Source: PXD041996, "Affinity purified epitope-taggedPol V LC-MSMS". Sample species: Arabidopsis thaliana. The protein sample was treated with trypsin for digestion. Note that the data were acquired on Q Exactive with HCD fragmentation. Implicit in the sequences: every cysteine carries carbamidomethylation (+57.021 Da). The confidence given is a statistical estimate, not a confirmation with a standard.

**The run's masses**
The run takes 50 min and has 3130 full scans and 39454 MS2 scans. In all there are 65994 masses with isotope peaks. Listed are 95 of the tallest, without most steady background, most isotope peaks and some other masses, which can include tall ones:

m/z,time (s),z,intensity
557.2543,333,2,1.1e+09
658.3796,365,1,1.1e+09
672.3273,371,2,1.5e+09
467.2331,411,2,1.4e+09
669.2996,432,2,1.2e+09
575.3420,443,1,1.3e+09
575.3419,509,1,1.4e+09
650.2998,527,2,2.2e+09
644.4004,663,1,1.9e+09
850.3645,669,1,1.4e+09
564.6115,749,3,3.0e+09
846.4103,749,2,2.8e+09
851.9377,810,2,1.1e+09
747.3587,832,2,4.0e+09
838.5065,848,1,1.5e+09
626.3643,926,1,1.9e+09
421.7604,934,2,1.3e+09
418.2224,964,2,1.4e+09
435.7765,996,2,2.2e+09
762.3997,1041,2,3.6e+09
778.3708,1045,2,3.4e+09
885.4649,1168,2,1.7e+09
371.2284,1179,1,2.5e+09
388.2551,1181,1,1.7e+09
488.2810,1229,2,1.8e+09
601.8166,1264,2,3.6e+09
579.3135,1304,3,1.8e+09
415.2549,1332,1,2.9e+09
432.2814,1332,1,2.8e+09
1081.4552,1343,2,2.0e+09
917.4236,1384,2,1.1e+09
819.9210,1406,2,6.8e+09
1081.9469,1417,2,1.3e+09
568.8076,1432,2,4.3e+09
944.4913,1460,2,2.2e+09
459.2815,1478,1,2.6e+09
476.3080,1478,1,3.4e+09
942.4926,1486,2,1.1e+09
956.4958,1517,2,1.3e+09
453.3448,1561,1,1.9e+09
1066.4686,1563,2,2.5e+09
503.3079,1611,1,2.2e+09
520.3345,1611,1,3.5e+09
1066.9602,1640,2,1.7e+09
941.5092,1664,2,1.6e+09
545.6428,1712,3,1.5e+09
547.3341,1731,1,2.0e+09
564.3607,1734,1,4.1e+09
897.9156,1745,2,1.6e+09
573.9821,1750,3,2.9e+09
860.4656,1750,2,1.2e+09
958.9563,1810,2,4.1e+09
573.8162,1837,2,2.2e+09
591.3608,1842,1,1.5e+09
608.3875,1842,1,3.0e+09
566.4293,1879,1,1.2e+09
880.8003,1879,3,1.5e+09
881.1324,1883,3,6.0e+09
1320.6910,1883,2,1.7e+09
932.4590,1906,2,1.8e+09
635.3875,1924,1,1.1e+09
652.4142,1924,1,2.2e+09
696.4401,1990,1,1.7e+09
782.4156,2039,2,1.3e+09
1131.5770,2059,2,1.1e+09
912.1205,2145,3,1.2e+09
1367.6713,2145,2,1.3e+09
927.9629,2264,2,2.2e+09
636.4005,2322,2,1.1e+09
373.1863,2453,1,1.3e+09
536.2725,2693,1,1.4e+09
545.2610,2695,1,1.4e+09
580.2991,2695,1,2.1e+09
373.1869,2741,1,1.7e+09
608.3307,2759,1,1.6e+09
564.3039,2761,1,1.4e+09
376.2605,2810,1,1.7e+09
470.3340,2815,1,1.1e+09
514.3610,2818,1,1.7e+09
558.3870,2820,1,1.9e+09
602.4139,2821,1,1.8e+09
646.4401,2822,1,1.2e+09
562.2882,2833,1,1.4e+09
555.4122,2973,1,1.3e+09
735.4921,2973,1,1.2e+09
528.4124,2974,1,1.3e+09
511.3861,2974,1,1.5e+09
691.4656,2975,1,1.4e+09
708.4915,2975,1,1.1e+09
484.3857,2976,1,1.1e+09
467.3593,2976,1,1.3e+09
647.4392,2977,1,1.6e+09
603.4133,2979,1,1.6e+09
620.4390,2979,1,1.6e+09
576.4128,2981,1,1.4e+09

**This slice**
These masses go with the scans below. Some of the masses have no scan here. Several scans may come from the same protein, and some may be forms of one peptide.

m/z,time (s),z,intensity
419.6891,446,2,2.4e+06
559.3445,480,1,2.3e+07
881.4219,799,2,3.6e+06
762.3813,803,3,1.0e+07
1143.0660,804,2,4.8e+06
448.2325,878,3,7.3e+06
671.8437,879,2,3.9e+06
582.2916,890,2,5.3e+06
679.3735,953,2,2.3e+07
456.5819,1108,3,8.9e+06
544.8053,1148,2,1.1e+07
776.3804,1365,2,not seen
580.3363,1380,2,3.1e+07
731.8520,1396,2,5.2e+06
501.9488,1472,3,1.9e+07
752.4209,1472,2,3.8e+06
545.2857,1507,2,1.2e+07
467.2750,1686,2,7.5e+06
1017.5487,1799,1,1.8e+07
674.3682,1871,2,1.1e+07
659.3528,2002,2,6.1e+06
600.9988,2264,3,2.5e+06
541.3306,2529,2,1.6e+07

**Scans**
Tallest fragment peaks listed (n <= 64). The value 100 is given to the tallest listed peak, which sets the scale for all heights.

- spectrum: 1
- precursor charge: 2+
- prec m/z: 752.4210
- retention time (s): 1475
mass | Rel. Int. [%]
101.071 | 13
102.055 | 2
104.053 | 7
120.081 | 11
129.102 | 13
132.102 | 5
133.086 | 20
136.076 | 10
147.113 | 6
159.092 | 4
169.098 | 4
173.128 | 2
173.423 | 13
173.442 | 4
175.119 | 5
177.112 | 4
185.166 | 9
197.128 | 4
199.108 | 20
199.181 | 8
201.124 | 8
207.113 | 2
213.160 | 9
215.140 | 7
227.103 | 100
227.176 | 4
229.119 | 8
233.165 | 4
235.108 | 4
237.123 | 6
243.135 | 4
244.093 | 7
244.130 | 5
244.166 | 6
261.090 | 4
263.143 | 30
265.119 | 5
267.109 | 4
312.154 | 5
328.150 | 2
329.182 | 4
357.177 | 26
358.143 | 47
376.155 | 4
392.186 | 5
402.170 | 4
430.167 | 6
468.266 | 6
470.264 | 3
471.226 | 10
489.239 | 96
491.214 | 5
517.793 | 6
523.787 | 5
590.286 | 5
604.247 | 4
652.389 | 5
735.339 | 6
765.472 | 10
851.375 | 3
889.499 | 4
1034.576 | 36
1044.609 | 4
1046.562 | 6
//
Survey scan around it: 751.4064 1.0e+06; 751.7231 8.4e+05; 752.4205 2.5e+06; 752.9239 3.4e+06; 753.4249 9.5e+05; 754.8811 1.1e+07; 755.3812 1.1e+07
Assignment: LDQLPGDIAIGHVR (confidence 99%)
Protein: Amidophosphoribosyltransferase 2, chloroplastic (ASE2, Q9STG9)
Marked peaks: imm. Q = 101.071, y1 = 175.119, a2 = 201.124, b2 = 229.119, a3 = 329.182, b3 = 357.177, y4 = 468.266, b4 = 470.264, y10++ = 517.793, y6 = 652.389, y7 = 765.472, y10 = 1034.576

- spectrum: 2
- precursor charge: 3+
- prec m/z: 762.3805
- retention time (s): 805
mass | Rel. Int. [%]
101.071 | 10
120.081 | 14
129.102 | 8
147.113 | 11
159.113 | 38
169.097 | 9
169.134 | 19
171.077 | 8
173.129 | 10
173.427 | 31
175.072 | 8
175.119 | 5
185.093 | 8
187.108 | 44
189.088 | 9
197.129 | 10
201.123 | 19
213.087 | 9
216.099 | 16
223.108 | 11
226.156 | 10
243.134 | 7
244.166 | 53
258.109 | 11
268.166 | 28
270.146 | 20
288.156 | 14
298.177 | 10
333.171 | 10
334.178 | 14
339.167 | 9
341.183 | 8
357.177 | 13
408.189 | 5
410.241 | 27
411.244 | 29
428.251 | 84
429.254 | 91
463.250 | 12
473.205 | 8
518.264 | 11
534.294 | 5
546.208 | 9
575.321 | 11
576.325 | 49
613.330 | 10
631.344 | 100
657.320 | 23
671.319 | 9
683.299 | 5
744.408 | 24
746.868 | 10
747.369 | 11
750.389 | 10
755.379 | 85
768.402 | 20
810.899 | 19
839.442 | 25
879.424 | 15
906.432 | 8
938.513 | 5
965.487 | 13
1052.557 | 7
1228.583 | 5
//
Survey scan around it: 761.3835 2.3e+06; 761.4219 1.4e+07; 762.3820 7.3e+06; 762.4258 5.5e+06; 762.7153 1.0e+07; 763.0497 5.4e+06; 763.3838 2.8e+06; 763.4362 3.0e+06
Assignment: VSVTSSSQPVTCNVAHPATNTK (confidence 99%)
Marked peaks: imm. Q = 101.071, y1-H2O = 129.102, y1 = 147.113, a2 = 159.113, b2-H2O = 169.097, b2 = 187.108, b3-H2O = 268.166, internal PAT = 270.146, internal SVT = 288.156, internal PVT = 298.177, y4 = 463.250, y10-NH3++ = 518.264, y5 = 534.294, y6-H2O = 613.330, y6 = 631.344, y12++ = 657.320, internal PVTCNV = 671.319, y14-NH3++ = 746.868, y14-NH3++ M+1 = 747.369, y7-H2O = 750.389, y14++ = 755.379, y7 = 768.402, y15-NH3++ = 810.899, y8 = 839.442, y17++ = 906.432, y9 = 938.513, y10 = 1052.557

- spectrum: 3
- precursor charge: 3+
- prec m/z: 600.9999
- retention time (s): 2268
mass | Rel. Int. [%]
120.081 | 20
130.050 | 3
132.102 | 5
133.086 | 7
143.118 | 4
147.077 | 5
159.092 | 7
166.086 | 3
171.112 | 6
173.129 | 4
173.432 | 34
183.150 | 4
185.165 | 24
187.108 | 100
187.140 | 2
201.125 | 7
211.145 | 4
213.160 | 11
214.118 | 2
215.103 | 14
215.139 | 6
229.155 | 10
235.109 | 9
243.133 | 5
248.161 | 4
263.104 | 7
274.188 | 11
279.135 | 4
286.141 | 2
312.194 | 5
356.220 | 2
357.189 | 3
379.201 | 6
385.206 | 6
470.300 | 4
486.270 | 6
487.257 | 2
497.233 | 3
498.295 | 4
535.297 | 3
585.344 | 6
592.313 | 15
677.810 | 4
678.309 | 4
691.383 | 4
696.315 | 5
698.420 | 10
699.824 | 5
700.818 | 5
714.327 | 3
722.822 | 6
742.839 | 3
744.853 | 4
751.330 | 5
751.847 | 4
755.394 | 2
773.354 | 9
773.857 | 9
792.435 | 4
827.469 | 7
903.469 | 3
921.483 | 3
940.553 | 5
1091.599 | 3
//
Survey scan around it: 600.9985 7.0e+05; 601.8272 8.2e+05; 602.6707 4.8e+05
Assignment: DVAPLTLGIETVGGVMTK (confidence 98%)
Protein: Heat shock 70 kDa protein BIP2 (BIP2, Q39043) (or a close relative)
Marked peaks: a2 = 187.108, internal VGG = 214.118, b2 = 215.103, y2 = 248.161, b3 = 286.141, internal PLT = 312.194, y3 = 379.201, y5 = 535.297, y6 = 592.313, y7 = 691.383, y8 = 792.435, y9-H2O = 903.469, y9 = 921.483

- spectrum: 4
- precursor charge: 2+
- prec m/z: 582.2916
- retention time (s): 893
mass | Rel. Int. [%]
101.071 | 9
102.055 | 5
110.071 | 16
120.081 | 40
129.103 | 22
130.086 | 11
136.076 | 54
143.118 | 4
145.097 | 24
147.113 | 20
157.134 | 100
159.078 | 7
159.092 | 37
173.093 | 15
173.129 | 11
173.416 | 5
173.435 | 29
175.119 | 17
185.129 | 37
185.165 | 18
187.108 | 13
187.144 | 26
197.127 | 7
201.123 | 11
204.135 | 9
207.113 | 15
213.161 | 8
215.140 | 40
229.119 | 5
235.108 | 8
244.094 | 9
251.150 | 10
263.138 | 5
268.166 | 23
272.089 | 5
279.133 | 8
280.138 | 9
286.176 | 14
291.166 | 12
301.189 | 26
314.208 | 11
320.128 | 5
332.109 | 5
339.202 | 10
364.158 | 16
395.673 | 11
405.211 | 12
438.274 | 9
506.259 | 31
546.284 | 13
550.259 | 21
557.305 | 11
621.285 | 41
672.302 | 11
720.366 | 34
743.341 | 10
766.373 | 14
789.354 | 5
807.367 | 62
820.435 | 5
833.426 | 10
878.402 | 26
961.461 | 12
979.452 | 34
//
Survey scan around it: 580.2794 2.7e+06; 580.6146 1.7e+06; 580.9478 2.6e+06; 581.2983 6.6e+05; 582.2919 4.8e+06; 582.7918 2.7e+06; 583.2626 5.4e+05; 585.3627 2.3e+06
Assignment: AITAWDTNSGK (confidence 99%)
Protein: F16G16.2 protein (F16G16.2, Q9SS57)
Marked peaks: y1-H2O = 129.103, y1-NH3 = 130.086, internal TA-CO = 145.097, y1 = 147.113, a2 = 157.134, imm. W = 159.092, internal TA = 173.093, b2 = 185.129, y2-NH3 = 187.108, internal IT-CO = 187.144, internal IT-H2O = 197.127, y2 = 204.135, internal IT = 215.140, b3-H2O = 268.166, b3 = 286.176, y3 = 291.166, b4-H2O = 339.202, y7-NH3++ = 395.673, y4 = 405.211, y5 = 506.259, y6 = 621.285, y7-H2O = 789.354, y7 = 807.367, y8 = 878.402, y9 = 979.452

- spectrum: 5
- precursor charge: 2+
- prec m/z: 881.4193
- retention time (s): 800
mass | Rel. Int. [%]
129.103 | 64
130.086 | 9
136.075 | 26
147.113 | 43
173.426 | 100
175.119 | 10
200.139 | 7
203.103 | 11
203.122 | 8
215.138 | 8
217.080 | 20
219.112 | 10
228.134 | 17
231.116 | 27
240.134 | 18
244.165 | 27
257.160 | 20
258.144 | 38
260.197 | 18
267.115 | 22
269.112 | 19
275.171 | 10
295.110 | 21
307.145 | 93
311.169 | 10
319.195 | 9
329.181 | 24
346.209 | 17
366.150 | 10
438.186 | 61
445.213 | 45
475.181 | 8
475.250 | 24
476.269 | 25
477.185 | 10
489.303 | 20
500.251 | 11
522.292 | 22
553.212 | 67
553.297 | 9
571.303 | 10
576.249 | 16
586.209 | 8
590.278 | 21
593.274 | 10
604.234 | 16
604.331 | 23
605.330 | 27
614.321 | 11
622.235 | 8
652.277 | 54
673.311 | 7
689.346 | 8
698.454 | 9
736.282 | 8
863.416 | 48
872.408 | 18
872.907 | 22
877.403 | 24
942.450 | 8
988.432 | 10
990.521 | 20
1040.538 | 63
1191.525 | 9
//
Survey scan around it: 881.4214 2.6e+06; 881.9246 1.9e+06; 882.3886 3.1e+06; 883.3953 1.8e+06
Assignment: KAEELGEQGMVDEAQK (confidence 99%)
Protein: hypothetical protein (AT9943_LOCUS19392, A0A7G2FBI3)
Marked peaks: y1-H2O = 129.103, y1-NH3 = 130.086, y1 = 147.113, b2 = 200.139, y2-H2O = 257.160, y2-NH3 = 258.144, y2 = 275.171, b3-H2O = 311.169, b3 = 329.181, y3 = 346.209, internal MVDE = 475.181, y4 = 475.250, b5-H2O = 553.297, b5 = 571.303, y5 = 590.278, y6 = 689.346, parent-H2O++ = 872.408, parent-NH3++ = 872.907, y8 = 877.403, b9 = 942.450, y9-NH3 = 988.432, y11 = 1191.525

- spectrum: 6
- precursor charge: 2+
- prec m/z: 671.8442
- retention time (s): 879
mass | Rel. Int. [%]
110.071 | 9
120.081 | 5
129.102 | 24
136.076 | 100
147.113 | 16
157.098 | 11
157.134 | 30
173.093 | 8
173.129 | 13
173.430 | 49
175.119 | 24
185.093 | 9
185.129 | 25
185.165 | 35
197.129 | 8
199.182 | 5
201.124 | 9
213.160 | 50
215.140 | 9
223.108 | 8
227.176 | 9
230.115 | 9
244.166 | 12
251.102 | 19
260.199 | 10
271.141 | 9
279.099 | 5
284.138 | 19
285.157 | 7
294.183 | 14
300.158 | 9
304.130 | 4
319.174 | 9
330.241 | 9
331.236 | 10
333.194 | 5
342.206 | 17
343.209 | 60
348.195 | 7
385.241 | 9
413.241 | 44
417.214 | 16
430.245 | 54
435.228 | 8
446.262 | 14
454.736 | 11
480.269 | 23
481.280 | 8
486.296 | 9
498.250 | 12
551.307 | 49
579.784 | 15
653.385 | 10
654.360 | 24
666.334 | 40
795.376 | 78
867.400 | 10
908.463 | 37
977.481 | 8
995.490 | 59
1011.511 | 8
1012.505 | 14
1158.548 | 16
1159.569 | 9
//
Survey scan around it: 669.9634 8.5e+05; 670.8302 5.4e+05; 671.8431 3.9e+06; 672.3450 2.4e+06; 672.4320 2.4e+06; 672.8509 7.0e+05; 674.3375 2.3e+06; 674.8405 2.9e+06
Assignment: LAYSIEDAHPAR (confidence 99%)
Protein: F16G16.2 protein (F16G16.2, Q9SS57)
Marked peaks: imm. H = 110.071, imm. Y = 136.076, a2 = 157.134, internal SI-CO = 173.129, y1 = 175.119, b2 = 185.129, internal SI = 201.124, internal YS-CO = 223.108, internal YS = 251.102, y3 = 343.209, b3 = 348.195, b4-H2O = 417.214, b4 = 435.228, y8++ = 454.736, y4 = 480.269, y9++ = 498.250, y5 = 551.307, y10++ = 579.784, y6 = 666.334, y7 = 795.376, y8 = 908.463, y9-H2O = 977.481, y9 = 995.490, y10 = 1158.548

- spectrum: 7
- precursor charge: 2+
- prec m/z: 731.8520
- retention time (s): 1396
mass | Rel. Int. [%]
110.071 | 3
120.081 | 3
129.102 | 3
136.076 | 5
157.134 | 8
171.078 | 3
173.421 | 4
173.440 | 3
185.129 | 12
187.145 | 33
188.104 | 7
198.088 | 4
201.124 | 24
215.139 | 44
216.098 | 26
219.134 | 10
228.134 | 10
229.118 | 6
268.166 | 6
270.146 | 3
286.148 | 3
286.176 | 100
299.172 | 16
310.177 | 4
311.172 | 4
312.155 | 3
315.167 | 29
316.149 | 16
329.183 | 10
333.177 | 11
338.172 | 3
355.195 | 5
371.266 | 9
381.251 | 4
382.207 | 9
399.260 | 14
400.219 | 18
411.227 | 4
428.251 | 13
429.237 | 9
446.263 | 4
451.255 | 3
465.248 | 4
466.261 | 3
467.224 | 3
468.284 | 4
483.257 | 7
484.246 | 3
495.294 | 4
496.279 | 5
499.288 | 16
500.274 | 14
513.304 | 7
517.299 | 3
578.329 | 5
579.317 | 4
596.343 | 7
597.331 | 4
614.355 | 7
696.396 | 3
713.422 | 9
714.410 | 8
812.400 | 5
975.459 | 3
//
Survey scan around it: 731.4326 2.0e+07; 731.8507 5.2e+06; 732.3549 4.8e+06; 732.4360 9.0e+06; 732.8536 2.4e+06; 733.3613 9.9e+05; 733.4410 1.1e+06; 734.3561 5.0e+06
Assignment: DLGTTYSCVGVYK (confidence 55%); or anything else (confidence 45%)
Protein: Heat shock 70 kDa protein BIP2 (BIP2, Q39043) (or a close relative), if the peptide is right
Marked peaks: y1-H2O = 129.102, imm. Y = 136.076, a2 = 201.124, b2 = 229.118, y2 = 310.177, y4 = 466.261, y7 = 812.400, y8 = 975.459

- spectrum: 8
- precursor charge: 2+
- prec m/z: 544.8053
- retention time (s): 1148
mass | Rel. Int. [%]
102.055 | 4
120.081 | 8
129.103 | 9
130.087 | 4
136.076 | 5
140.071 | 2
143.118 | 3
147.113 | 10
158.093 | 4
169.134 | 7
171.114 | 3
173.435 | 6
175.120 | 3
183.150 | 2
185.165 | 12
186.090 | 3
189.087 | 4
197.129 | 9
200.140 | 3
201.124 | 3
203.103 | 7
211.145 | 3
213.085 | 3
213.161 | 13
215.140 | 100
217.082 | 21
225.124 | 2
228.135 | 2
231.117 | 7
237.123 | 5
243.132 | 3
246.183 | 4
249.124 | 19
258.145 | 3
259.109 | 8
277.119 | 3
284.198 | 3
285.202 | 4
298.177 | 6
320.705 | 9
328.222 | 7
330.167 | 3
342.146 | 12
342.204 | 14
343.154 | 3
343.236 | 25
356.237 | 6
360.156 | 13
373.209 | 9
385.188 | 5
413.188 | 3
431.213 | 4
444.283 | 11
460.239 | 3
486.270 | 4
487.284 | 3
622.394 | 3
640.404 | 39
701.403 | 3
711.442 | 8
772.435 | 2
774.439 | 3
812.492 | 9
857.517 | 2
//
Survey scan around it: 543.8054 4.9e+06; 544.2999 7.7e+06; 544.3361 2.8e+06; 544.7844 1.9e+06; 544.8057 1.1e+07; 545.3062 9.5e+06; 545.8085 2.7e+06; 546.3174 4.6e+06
Assignment: EFTAPVTPVK (confidence 99%)
Protein: Patellin-1 (PATL1, Q56WK6)
Marked peaks: a1 = 102.055, imm. F = 120.081, y1-H2O = 129.103, y1-NH3 = 130.087, y1 = 147.113, y2 = 246.183, a2 = 249.124, b2-H2O = 259.109, b2 = 277.119, internal PVT = 298.177, y6++ = 320.705, y3 = 343.236, b3-H2O = 360.156, y4 = 444.283, y6-H2O = 622.394, y6 = 640.404, y7 = 711.442, y8 = 812.492

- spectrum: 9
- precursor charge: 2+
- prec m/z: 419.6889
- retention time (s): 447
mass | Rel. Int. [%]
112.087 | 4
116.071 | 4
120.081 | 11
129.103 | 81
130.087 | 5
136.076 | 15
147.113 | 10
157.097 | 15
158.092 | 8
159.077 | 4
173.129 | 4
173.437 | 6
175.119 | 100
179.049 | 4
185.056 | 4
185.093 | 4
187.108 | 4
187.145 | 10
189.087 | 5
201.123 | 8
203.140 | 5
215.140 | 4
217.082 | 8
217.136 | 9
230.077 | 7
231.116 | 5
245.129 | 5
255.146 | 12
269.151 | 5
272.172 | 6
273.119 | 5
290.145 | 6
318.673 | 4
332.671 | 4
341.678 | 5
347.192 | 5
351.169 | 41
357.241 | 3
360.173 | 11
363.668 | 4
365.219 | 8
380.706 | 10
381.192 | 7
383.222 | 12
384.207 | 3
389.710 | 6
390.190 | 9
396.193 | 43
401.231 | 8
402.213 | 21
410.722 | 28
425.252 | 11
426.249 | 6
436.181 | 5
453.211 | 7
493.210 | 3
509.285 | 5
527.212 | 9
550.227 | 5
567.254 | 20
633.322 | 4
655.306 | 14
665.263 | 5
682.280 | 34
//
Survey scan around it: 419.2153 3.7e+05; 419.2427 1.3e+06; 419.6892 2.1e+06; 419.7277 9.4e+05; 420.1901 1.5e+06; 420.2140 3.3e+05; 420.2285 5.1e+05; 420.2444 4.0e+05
Assignment: GVDNYDR (confidence 90%)
Protein: hypothetical protein (AT9943_LOCUS19392, A0A7G2FBI3)
Marked peaks: imm. R-NH3 = 112.087, a2 = 129.103, imm. Y = 136.076, b2 = 157.097, y1-NH3 = 158.092, y1 = 175.119, internal DN = 230.077, y2-NH3 = 273.119, y2 = 290.145, y3-NH3 = 436.181, y3 = 453.211, y4-NH3 = 550.227, y4 = 567.254, y5 = 682.280

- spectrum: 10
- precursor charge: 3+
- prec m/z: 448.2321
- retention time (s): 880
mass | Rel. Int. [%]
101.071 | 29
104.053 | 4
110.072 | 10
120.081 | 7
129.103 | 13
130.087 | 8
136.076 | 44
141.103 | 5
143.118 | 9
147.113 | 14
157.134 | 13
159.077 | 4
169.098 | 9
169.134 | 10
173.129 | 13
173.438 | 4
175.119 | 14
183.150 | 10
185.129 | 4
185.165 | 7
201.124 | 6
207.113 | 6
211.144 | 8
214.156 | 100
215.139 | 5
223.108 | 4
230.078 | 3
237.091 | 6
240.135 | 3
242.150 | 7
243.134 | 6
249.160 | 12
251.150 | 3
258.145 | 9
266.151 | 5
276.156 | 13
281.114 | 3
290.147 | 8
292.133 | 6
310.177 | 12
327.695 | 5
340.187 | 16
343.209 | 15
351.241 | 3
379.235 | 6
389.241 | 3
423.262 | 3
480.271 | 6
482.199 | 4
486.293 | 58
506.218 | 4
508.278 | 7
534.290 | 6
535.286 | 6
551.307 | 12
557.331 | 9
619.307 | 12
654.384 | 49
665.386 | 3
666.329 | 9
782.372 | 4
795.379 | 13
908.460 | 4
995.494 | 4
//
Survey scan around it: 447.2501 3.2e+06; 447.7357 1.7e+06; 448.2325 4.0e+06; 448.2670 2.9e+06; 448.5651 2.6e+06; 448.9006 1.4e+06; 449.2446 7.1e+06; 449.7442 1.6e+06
The same neutral mass as scan 6, in a different charge state and at about the same time. Shared peaks include scan 6's y1, y3, y4, y5, y6, y7, y8 and y9.
Assignment: LAYSIEDAHPAR (confidence 99%)
Protein: F16G16.2 protein (F16G16.2, Q9SS57)
Marked peaks: imm. H = 110.072, imm. Y = 136.076, a2 = 157.134, y1 = 175.119, b2 = 185.129, y5++ = 276.156, y3 = 343.209, y4 = 480.271, y5 = 551.307, y6 = 666.329, y7 = 795.379, y8 = 908.460, y9 = 995.494

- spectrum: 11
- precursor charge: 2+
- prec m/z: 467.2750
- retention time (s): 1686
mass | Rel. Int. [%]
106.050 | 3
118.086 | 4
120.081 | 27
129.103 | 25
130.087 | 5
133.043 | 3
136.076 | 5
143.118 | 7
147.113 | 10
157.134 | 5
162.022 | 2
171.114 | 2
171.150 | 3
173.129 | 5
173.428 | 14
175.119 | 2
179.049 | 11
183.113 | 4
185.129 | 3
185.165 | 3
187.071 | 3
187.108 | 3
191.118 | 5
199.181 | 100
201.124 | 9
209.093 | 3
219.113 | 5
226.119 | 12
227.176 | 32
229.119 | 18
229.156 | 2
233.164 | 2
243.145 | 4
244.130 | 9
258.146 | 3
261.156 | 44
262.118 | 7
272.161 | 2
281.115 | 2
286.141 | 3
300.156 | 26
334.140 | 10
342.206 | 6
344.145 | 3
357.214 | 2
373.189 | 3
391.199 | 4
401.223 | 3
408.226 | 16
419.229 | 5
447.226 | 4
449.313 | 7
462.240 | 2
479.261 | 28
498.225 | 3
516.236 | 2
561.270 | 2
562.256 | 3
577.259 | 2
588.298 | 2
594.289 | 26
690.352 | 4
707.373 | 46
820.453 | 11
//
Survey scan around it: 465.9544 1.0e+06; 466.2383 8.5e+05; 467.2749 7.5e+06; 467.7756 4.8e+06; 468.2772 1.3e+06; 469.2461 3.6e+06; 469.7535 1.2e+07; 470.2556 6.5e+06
Assignment: LLLDAFNK (confidence 99%)
Protein: hypothetical protein (AT9943_LOCUS19392, A0A7G2FBI3)
Marked peaks: imm. F = 120.081, y1-H2O = 129.103, y1-NH3 = 130.087, y1 = 147.113, internal DA = 187.071, internal AF-CO = 191.118, a2 = 199.181, internal LD-CO = 201.124, internal AF = 219.113, b2 = 227.176, internal LD = 229.119, y2-H2O = 243.145, y2-NH3 = 244.130, y2 = 261.156, internal FN = 262.118, internal LDA = 300.156, internal DAF = 334.140, y3-NH3 = 391.199, y3 = 408.226, internal LDAF = 447.226, y4-NH3 = 462.240, y4 = 479.261, y5-NH3 = 577.259, y5 = 594.289, y6-NH3 = 690.352, y6 = 707.373, y7 = 820.453

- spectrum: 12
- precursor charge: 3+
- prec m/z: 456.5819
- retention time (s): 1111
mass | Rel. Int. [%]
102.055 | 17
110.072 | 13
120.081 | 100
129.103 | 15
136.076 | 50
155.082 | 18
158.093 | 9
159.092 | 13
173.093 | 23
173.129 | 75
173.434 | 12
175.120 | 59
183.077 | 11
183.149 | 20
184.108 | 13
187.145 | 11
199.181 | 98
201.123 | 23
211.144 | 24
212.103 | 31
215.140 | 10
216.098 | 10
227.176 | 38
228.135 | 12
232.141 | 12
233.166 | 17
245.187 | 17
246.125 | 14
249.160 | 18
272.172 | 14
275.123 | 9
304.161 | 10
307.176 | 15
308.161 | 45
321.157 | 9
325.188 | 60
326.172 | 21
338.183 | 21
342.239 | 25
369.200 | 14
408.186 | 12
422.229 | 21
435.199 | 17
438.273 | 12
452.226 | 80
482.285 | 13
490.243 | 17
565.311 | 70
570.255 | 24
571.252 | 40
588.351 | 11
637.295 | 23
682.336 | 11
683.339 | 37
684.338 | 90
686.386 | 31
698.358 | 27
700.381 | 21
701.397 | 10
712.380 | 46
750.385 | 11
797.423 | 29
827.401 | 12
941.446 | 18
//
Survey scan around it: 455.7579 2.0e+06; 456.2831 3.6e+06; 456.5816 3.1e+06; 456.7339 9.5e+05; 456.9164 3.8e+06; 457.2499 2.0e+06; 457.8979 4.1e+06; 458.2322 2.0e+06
Assignment: SLILNESELHGR (confidence 98%)
Protein: Polyadenylate-binding protein 1 (PABN1, Q93VI4)
Marked peaks: imm. E = 102.055, imm. H = 110.072, y1-NH3 = 158.093, a2 = 173.129, y1 = 175.120, b2 = 201.123, y2 = 232.141, y3 = 369.200, y4 = 482.285, y6 = 698.358, y7 = 827.401, y8 = 941.446

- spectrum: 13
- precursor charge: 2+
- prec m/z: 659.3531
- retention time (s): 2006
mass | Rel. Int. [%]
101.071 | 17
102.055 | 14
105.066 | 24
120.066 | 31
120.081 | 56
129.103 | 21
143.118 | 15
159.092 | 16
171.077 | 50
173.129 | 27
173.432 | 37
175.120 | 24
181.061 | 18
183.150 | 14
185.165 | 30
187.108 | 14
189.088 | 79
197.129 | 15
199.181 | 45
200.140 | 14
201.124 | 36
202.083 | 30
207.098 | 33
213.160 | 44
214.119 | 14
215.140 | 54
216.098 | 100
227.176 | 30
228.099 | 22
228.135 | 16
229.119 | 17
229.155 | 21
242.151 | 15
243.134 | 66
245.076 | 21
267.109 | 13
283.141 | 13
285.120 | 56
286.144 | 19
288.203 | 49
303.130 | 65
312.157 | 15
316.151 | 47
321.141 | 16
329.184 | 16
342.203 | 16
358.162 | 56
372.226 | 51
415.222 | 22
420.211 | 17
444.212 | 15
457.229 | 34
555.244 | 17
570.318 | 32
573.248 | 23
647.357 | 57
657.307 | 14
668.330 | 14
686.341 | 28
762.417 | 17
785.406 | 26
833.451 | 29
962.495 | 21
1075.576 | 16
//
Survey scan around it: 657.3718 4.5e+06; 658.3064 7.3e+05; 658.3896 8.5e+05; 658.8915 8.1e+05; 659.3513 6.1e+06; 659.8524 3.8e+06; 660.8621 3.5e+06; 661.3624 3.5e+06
Assignment: SQIDEIVLVGGST (confidence 99%)
Protein: Heat shock 70 kDa protein BIP2 (BIP2, Q39043) (or a close relative)
Marked peaks: imm. Q = 101.071, y1-H2O = 102.055, y1 = 120.066, y2-H2O = 189.088, internal GGS = 202.083, y2 = 207.098, internal VGG = 214.119, b2 = 216.098, y4-H2O = 303.130, b3-NH3 = 312.157, y4 = 321.141, b3 = 329.184, internal EIV = 342.203, internal IDE = 358.162, y5 = 420.211, b4 = 444.212, internal DEIV = 457.229, b5-H2O = 555.244, b5 = 573.248, b6-H2O = 668.330, b6 = 686.341, b7 = 785.406

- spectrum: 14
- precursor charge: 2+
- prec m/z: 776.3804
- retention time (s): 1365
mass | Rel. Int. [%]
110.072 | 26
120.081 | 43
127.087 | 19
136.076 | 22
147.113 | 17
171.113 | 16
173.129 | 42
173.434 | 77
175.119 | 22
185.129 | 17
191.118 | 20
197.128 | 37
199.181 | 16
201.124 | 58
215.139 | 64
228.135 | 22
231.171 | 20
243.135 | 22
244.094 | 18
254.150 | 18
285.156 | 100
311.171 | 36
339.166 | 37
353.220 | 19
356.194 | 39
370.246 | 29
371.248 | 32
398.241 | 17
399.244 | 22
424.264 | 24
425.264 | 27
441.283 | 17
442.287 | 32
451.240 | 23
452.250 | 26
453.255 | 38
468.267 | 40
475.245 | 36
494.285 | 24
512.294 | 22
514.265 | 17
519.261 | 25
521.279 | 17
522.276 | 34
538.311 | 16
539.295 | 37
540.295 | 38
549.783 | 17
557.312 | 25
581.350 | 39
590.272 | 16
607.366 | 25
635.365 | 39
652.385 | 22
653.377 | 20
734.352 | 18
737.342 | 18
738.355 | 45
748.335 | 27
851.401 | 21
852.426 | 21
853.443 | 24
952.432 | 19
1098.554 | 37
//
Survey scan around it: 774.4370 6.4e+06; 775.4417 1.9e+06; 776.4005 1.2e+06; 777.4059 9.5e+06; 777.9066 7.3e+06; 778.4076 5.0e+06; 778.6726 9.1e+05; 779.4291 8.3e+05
Assignment: no confident match

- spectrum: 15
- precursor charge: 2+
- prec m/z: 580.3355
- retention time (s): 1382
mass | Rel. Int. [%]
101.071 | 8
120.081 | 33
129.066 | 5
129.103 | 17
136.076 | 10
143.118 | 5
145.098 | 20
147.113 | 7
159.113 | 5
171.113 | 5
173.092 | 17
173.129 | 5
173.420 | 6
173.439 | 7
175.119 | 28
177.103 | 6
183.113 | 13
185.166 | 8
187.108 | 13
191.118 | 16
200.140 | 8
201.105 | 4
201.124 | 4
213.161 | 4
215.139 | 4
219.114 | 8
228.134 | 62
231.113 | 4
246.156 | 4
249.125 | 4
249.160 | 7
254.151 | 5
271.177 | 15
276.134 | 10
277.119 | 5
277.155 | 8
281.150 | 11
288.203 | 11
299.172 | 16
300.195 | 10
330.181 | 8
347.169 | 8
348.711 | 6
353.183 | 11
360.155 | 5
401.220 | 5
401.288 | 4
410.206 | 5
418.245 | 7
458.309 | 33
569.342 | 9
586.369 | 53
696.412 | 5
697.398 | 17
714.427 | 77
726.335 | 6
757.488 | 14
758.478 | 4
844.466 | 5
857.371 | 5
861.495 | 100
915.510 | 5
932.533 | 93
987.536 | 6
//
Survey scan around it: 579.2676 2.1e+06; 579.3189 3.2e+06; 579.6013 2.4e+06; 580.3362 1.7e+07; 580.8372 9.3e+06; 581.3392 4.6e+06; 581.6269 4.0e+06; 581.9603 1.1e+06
Assignment: AGVAFQQGLIR (confidence 99%)
Protein: Amidophosphoribosyltransferase 2, chloroplastic (ASE2, Q9STG9)
Marked peaks: a2 = 101.071, imm. F = 120.081, b2 = 129.066, internal VA-CO = 143.118, internal VA = 171.113, y1 = 175.119, internal AF-CO = 191.118, a3 = 200.140, internal AF = 219.114, b3 = 228.134, y2-NH3 = 271.177, internal FQ = 276.134, y2 = 288.203, b4 = 299.172, internal AFQ = 347.169, y3 = 401.288, y4 = 458.309, y5-NH3 = 569.342, y5 = 586.369, y6-NH3 = 697.398, y6 = 714.427, y7-NH3 = 844.466, y7 = 861.495, y8-NH3 = 915.510, y8 = 932.533

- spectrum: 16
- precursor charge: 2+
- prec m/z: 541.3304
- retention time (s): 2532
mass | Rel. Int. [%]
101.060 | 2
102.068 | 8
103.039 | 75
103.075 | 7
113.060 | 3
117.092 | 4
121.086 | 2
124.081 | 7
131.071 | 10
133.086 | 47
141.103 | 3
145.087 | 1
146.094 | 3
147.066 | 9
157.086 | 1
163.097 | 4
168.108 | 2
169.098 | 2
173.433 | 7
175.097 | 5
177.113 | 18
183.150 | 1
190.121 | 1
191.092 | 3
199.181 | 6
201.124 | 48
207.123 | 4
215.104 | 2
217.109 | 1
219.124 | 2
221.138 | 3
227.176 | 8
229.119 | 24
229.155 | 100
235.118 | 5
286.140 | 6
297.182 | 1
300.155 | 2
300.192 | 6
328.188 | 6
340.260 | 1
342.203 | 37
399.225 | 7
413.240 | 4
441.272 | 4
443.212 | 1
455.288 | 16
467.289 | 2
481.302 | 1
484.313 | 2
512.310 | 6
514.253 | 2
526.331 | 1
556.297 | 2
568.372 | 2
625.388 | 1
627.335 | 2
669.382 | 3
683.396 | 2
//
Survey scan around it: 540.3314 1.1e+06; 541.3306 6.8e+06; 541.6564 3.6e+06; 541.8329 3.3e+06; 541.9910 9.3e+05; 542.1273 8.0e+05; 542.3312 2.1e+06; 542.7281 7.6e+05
Assignment: DILLLDVAPL (confidence 70%); or DLLLLDVAPL (confidence 30%)
Protein: Heat shock 70 kDa protein BIP2 (BIP2, Q39043) (or a close relative)
Marked peaks (top candidate): internal AP-CO = 141.103, internal AP = 169.098, internal IL-CO = 199.181, a2 = 201.124, internal DV = 215.104, internal IL = 227.176, b2 = 229.119, y2 = 229.155, internal DVA = 286.140, y3 = 300.192, internal LDV = 328.188, internal ILL = 340.260, b3 = 342.203, internal LDVA = 399.225, internal LLDV = 441.272, b4 = 455.288, b5 = 568.372, b6 = 683.396

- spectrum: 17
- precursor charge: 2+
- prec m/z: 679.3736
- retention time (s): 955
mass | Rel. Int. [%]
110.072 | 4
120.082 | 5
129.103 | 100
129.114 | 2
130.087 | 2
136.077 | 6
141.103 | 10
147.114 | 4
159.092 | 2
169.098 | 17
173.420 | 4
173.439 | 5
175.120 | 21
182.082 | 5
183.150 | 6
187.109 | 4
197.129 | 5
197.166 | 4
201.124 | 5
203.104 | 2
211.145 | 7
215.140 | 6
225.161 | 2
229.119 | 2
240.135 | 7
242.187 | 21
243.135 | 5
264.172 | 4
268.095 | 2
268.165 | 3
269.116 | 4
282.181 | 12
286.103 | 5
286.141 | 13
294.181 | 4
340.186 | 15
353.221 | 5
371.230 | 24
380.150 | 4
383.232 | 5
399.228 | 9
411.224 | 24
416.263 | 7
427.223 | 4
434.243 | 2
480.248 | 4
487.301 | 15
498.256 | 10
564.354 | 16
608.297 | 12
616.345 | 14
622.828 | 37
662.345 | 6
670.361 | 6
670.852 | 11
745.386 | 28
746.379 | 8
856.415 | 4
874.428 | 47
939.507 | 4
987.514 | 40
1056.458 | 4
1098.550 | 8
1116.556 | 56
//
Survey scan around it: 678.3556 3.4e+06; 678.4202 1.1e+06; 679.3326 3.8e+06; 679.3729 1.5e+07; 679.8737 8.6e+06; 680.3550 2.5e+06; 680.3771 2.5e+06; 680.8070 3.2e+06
Assignment: IKEIEEEAGALR (confidence 99%)
Protein: Polyadenylate-binding protein 1 (PABN1, Q93VI4)
Marked peaks: imm. R = 129.114, y1 = 175.120, internal EI-CO = 215.140, b2-NH3 = 225.161, b2 = 242.187, internal EI = 243.135, b3-H2O = 353.221, b3 = 371.230, y4 = 416.263, b7-H2O++ = 427.223, y5 = 487.301, y6 = 616.345, y11++ = 622.828, parent-H2O++ = 670.361, y7 = 745.386, y8-H2O = 856.415, y8 = 874.428, y9 = 987.514, y10-H2O = 1098.550, y10 = 1116.556

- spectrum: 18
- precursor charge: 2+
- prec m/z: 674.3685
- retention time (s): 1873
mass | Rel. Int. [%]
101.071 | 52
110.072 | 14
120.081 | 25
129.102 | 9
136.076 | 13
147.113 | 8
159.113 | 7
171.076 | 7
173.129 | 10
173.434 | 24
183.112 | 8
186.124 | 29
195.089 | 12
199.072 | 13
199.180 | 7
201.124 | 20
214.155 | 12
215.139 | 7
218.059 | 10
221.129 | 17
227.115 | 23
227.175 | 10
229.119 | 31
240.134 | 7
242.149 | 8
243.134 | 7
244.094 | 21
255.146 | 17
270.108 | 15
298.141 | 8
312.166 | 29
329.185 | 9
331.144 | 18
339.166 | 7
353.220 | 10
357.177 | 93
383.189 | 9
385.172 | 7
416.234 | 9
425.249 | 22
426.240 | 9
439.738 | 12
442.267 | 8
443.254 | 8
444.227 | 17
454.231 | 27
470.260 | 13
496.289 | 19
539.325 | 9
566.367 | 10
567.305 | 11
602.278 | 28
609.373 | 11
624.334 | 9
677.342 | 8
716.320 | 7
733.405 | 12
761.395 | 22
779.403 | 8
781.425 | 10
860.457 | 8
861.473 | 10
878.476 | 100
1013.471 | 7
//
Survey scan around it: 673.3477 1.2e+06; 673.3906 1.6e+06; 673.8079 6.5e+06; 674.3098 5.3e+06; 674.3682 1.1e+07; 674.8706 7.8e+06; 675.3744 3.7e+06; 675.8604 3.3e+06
Against scan 1, this peptide measures about 156.11 Da lighter. The peaks in common include scan 1's b2, b3 and b4. Moved by the same mass, divided by the ion's charge: scan 1's y4 to 312.166 (y3 here), y6 to 496.289 (y5 here), y7 to 609.373 (y6 here), y10 to 878.476 (y9 here), y10++ to 439.738 (y9++ here).
Assignment: LDQLPGDIAIGHV (confidence 99%)
Protein: Amidophosphoribosyltransferase 2, chloroplastic (ASE2, Q9STG9)
Marked peaks: imm. Q = 101.071, imm. H = 110.072, internal GH = 195.089, a2 = 201.124, internal QL-CO = 214.155, b2 = 229.119, internal QL = 242.149, internal DQ = 244.094, y2 = 255.146, internal PGD = 270.108, y3 = 312.166, a3 = 329.185, b3-H2O = 339.166, b3 = 357.177, y4 = 425.249, y9++ = 439.738, a4 = 442.267, internal DQLP = 454.231, b4 = 470.260, y5 = 496.289, b5 = 567.305, y6 = 609.373, b6 = 624.334, y8 = 781.425, y9-H2O = 860.457, y9 = 878.476

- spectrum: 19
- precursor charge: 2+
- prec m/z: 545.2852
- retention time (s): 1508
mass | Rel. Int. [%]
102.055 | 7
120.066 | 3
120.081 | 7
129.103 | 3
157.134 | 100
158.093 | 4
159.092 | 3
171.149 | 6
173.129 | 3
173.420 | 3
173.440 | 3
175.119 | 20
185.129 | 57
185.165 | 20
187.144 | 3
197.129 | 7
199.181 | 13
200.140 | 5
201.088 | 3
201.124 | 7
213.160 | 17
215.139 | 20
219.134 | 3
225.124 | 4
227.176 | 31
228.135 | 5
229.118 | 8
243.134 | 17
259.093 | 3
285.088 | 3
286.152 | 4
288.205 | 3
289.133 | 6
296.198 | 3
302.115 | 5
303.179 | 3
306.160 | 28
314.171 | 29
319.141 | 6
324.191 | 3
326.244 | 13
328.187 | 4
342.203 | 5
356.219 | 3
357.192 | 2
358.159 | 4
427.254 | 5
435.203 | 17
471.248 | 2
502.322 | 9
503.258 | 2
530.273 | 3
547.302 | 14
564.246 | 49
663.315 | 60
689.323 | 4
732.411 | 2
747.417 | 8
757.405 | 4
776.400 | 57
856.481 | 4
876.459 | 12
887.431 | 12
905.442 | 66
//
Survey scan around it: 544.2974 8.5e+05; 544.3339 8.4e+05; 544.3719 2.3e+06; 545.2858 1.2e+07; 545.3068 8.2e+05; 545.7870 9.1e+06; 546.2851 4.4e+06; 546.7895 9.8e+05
Assignment: ALELVEEMR (confidence 99%)
Protein: hypothetical protein (AT9943_LOCUS19392, A0A7G2FBI3)
Marked peaks: imm. E = 102.055, a2 = 157.134, y1-NH3 = 158.093, y1 = 175.119, b2 = 185.129, internal LV-CO = 185.165, internal VE-CO = 201.124, internal LV = 213.160, internal LE-CO = 215.139, internal LE-H2O = 225.124, internal VE = 229.118, internal LE = 243.134, internal EE = 259.093, y2-NH3 = 289.133, y2 = 306.160, b3 = 314.171, internal ELV-H2O = 324.191, internal ELV = 342.203, internal LEL = 356.219, internal VEE = 358.159, b4 = 427.254, y3 = 435.203, internal ELVE = 471.248, y4 = 564.246, y5 = 663.315, y6 = 776.400, y7-H2O = 887.431, y7 = 905.442

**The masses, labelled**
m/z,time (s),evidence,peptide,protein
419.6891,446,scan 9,GVDNYDR,hypothetical protein (A0A7G2FBI3)
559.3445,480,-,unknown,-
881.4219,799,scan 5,KAEELGEQGMVDEAQK,hypothetical protein (A0A7G2FBI3)
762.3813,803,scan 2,VSVTSSSQPVTCNVAHPATNTK,-
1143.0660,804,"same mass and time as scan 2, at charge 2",VSVTSSSQPVTCNVAHPATNTK,-
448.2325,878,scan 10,LAYSIEDAHPAR,F16G16.2
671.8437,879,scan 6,LAYSIEDAHPAR,F16G16.2
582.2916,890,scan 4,AITAWDTNSGK,F16G16.2
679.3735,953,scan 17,IKEIEEEAGALR,PABN1
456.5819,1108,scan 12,SLILNESELHGR,PABN1
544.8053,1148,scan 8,EFTAPVTPVK,PATL1
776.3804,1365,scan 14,unknown,-
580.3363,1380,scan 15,AGVAFQQGLIR,ASE2
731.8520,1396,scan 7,DLGTTYSCVGVYK (uncertain),"BIP2 (or a close relative), if the peptide is right"
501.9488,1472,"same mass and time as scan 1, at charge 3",LDQLPGDIAIGHVR,ASE2
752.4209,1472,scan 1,LDQLPGDIAIGHVR,ASE2
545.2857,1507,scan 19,ALELVEEMR,hypothetical protein (A0A7G2FBI3)
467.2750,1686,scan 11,LLLDAFNK,hypothetical protein (A0A7G2FBI3)
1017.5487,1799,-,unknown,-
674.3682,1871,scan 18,LDQLPGDIAIGHV,ASE2
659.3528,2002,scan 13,SQIDEIVLVGGST,BIP2 (or a close relative)
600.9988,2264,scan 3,DVAPLTLGIETVGGVMTK,BIP2 (or a close relative)
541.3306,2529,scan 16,DILLLDVAPL (I or L uncertain),BIP2 (or a close relative)

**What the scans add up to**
- Scans 1, 15 and 18: 3 peptides of Amidophosphoribosyltransferase 2, chloroplastic (ASE2, Q9STG9). These scans cover residues 146-159 and 382-392 of its 561 residues.
- Scans 3, 13 and 16: 3 peptides of Heat shock 70 kDa protein BIP2 (BIP2, Q39043). These scans cover residues 360-372 and 421-443 of its 668 residues. Each could also come from a close relative. Scan 7 may belong here too.
- Scans 4, 6 and 10: 2 peptides of F16G16.2 protein (F16G16.2, Q9SS57). These scans cover residues 255-277 of its 365 residues.
- Scans 5, 9, 11 and 19: 4 peptides of hypothetical protein (AT9943_LOCUS19392, A0A7G2FBI3). These scans cover residues 75-81, 156-164, 174-181 and 216-231 of its 448 residues.
- Scans 12 and 17: 2 peptides of Polyadenylate-binding protein 1 (PABN1, Q93VI4). These scans cover residues 61-72 and 159-170 of its 227 residues.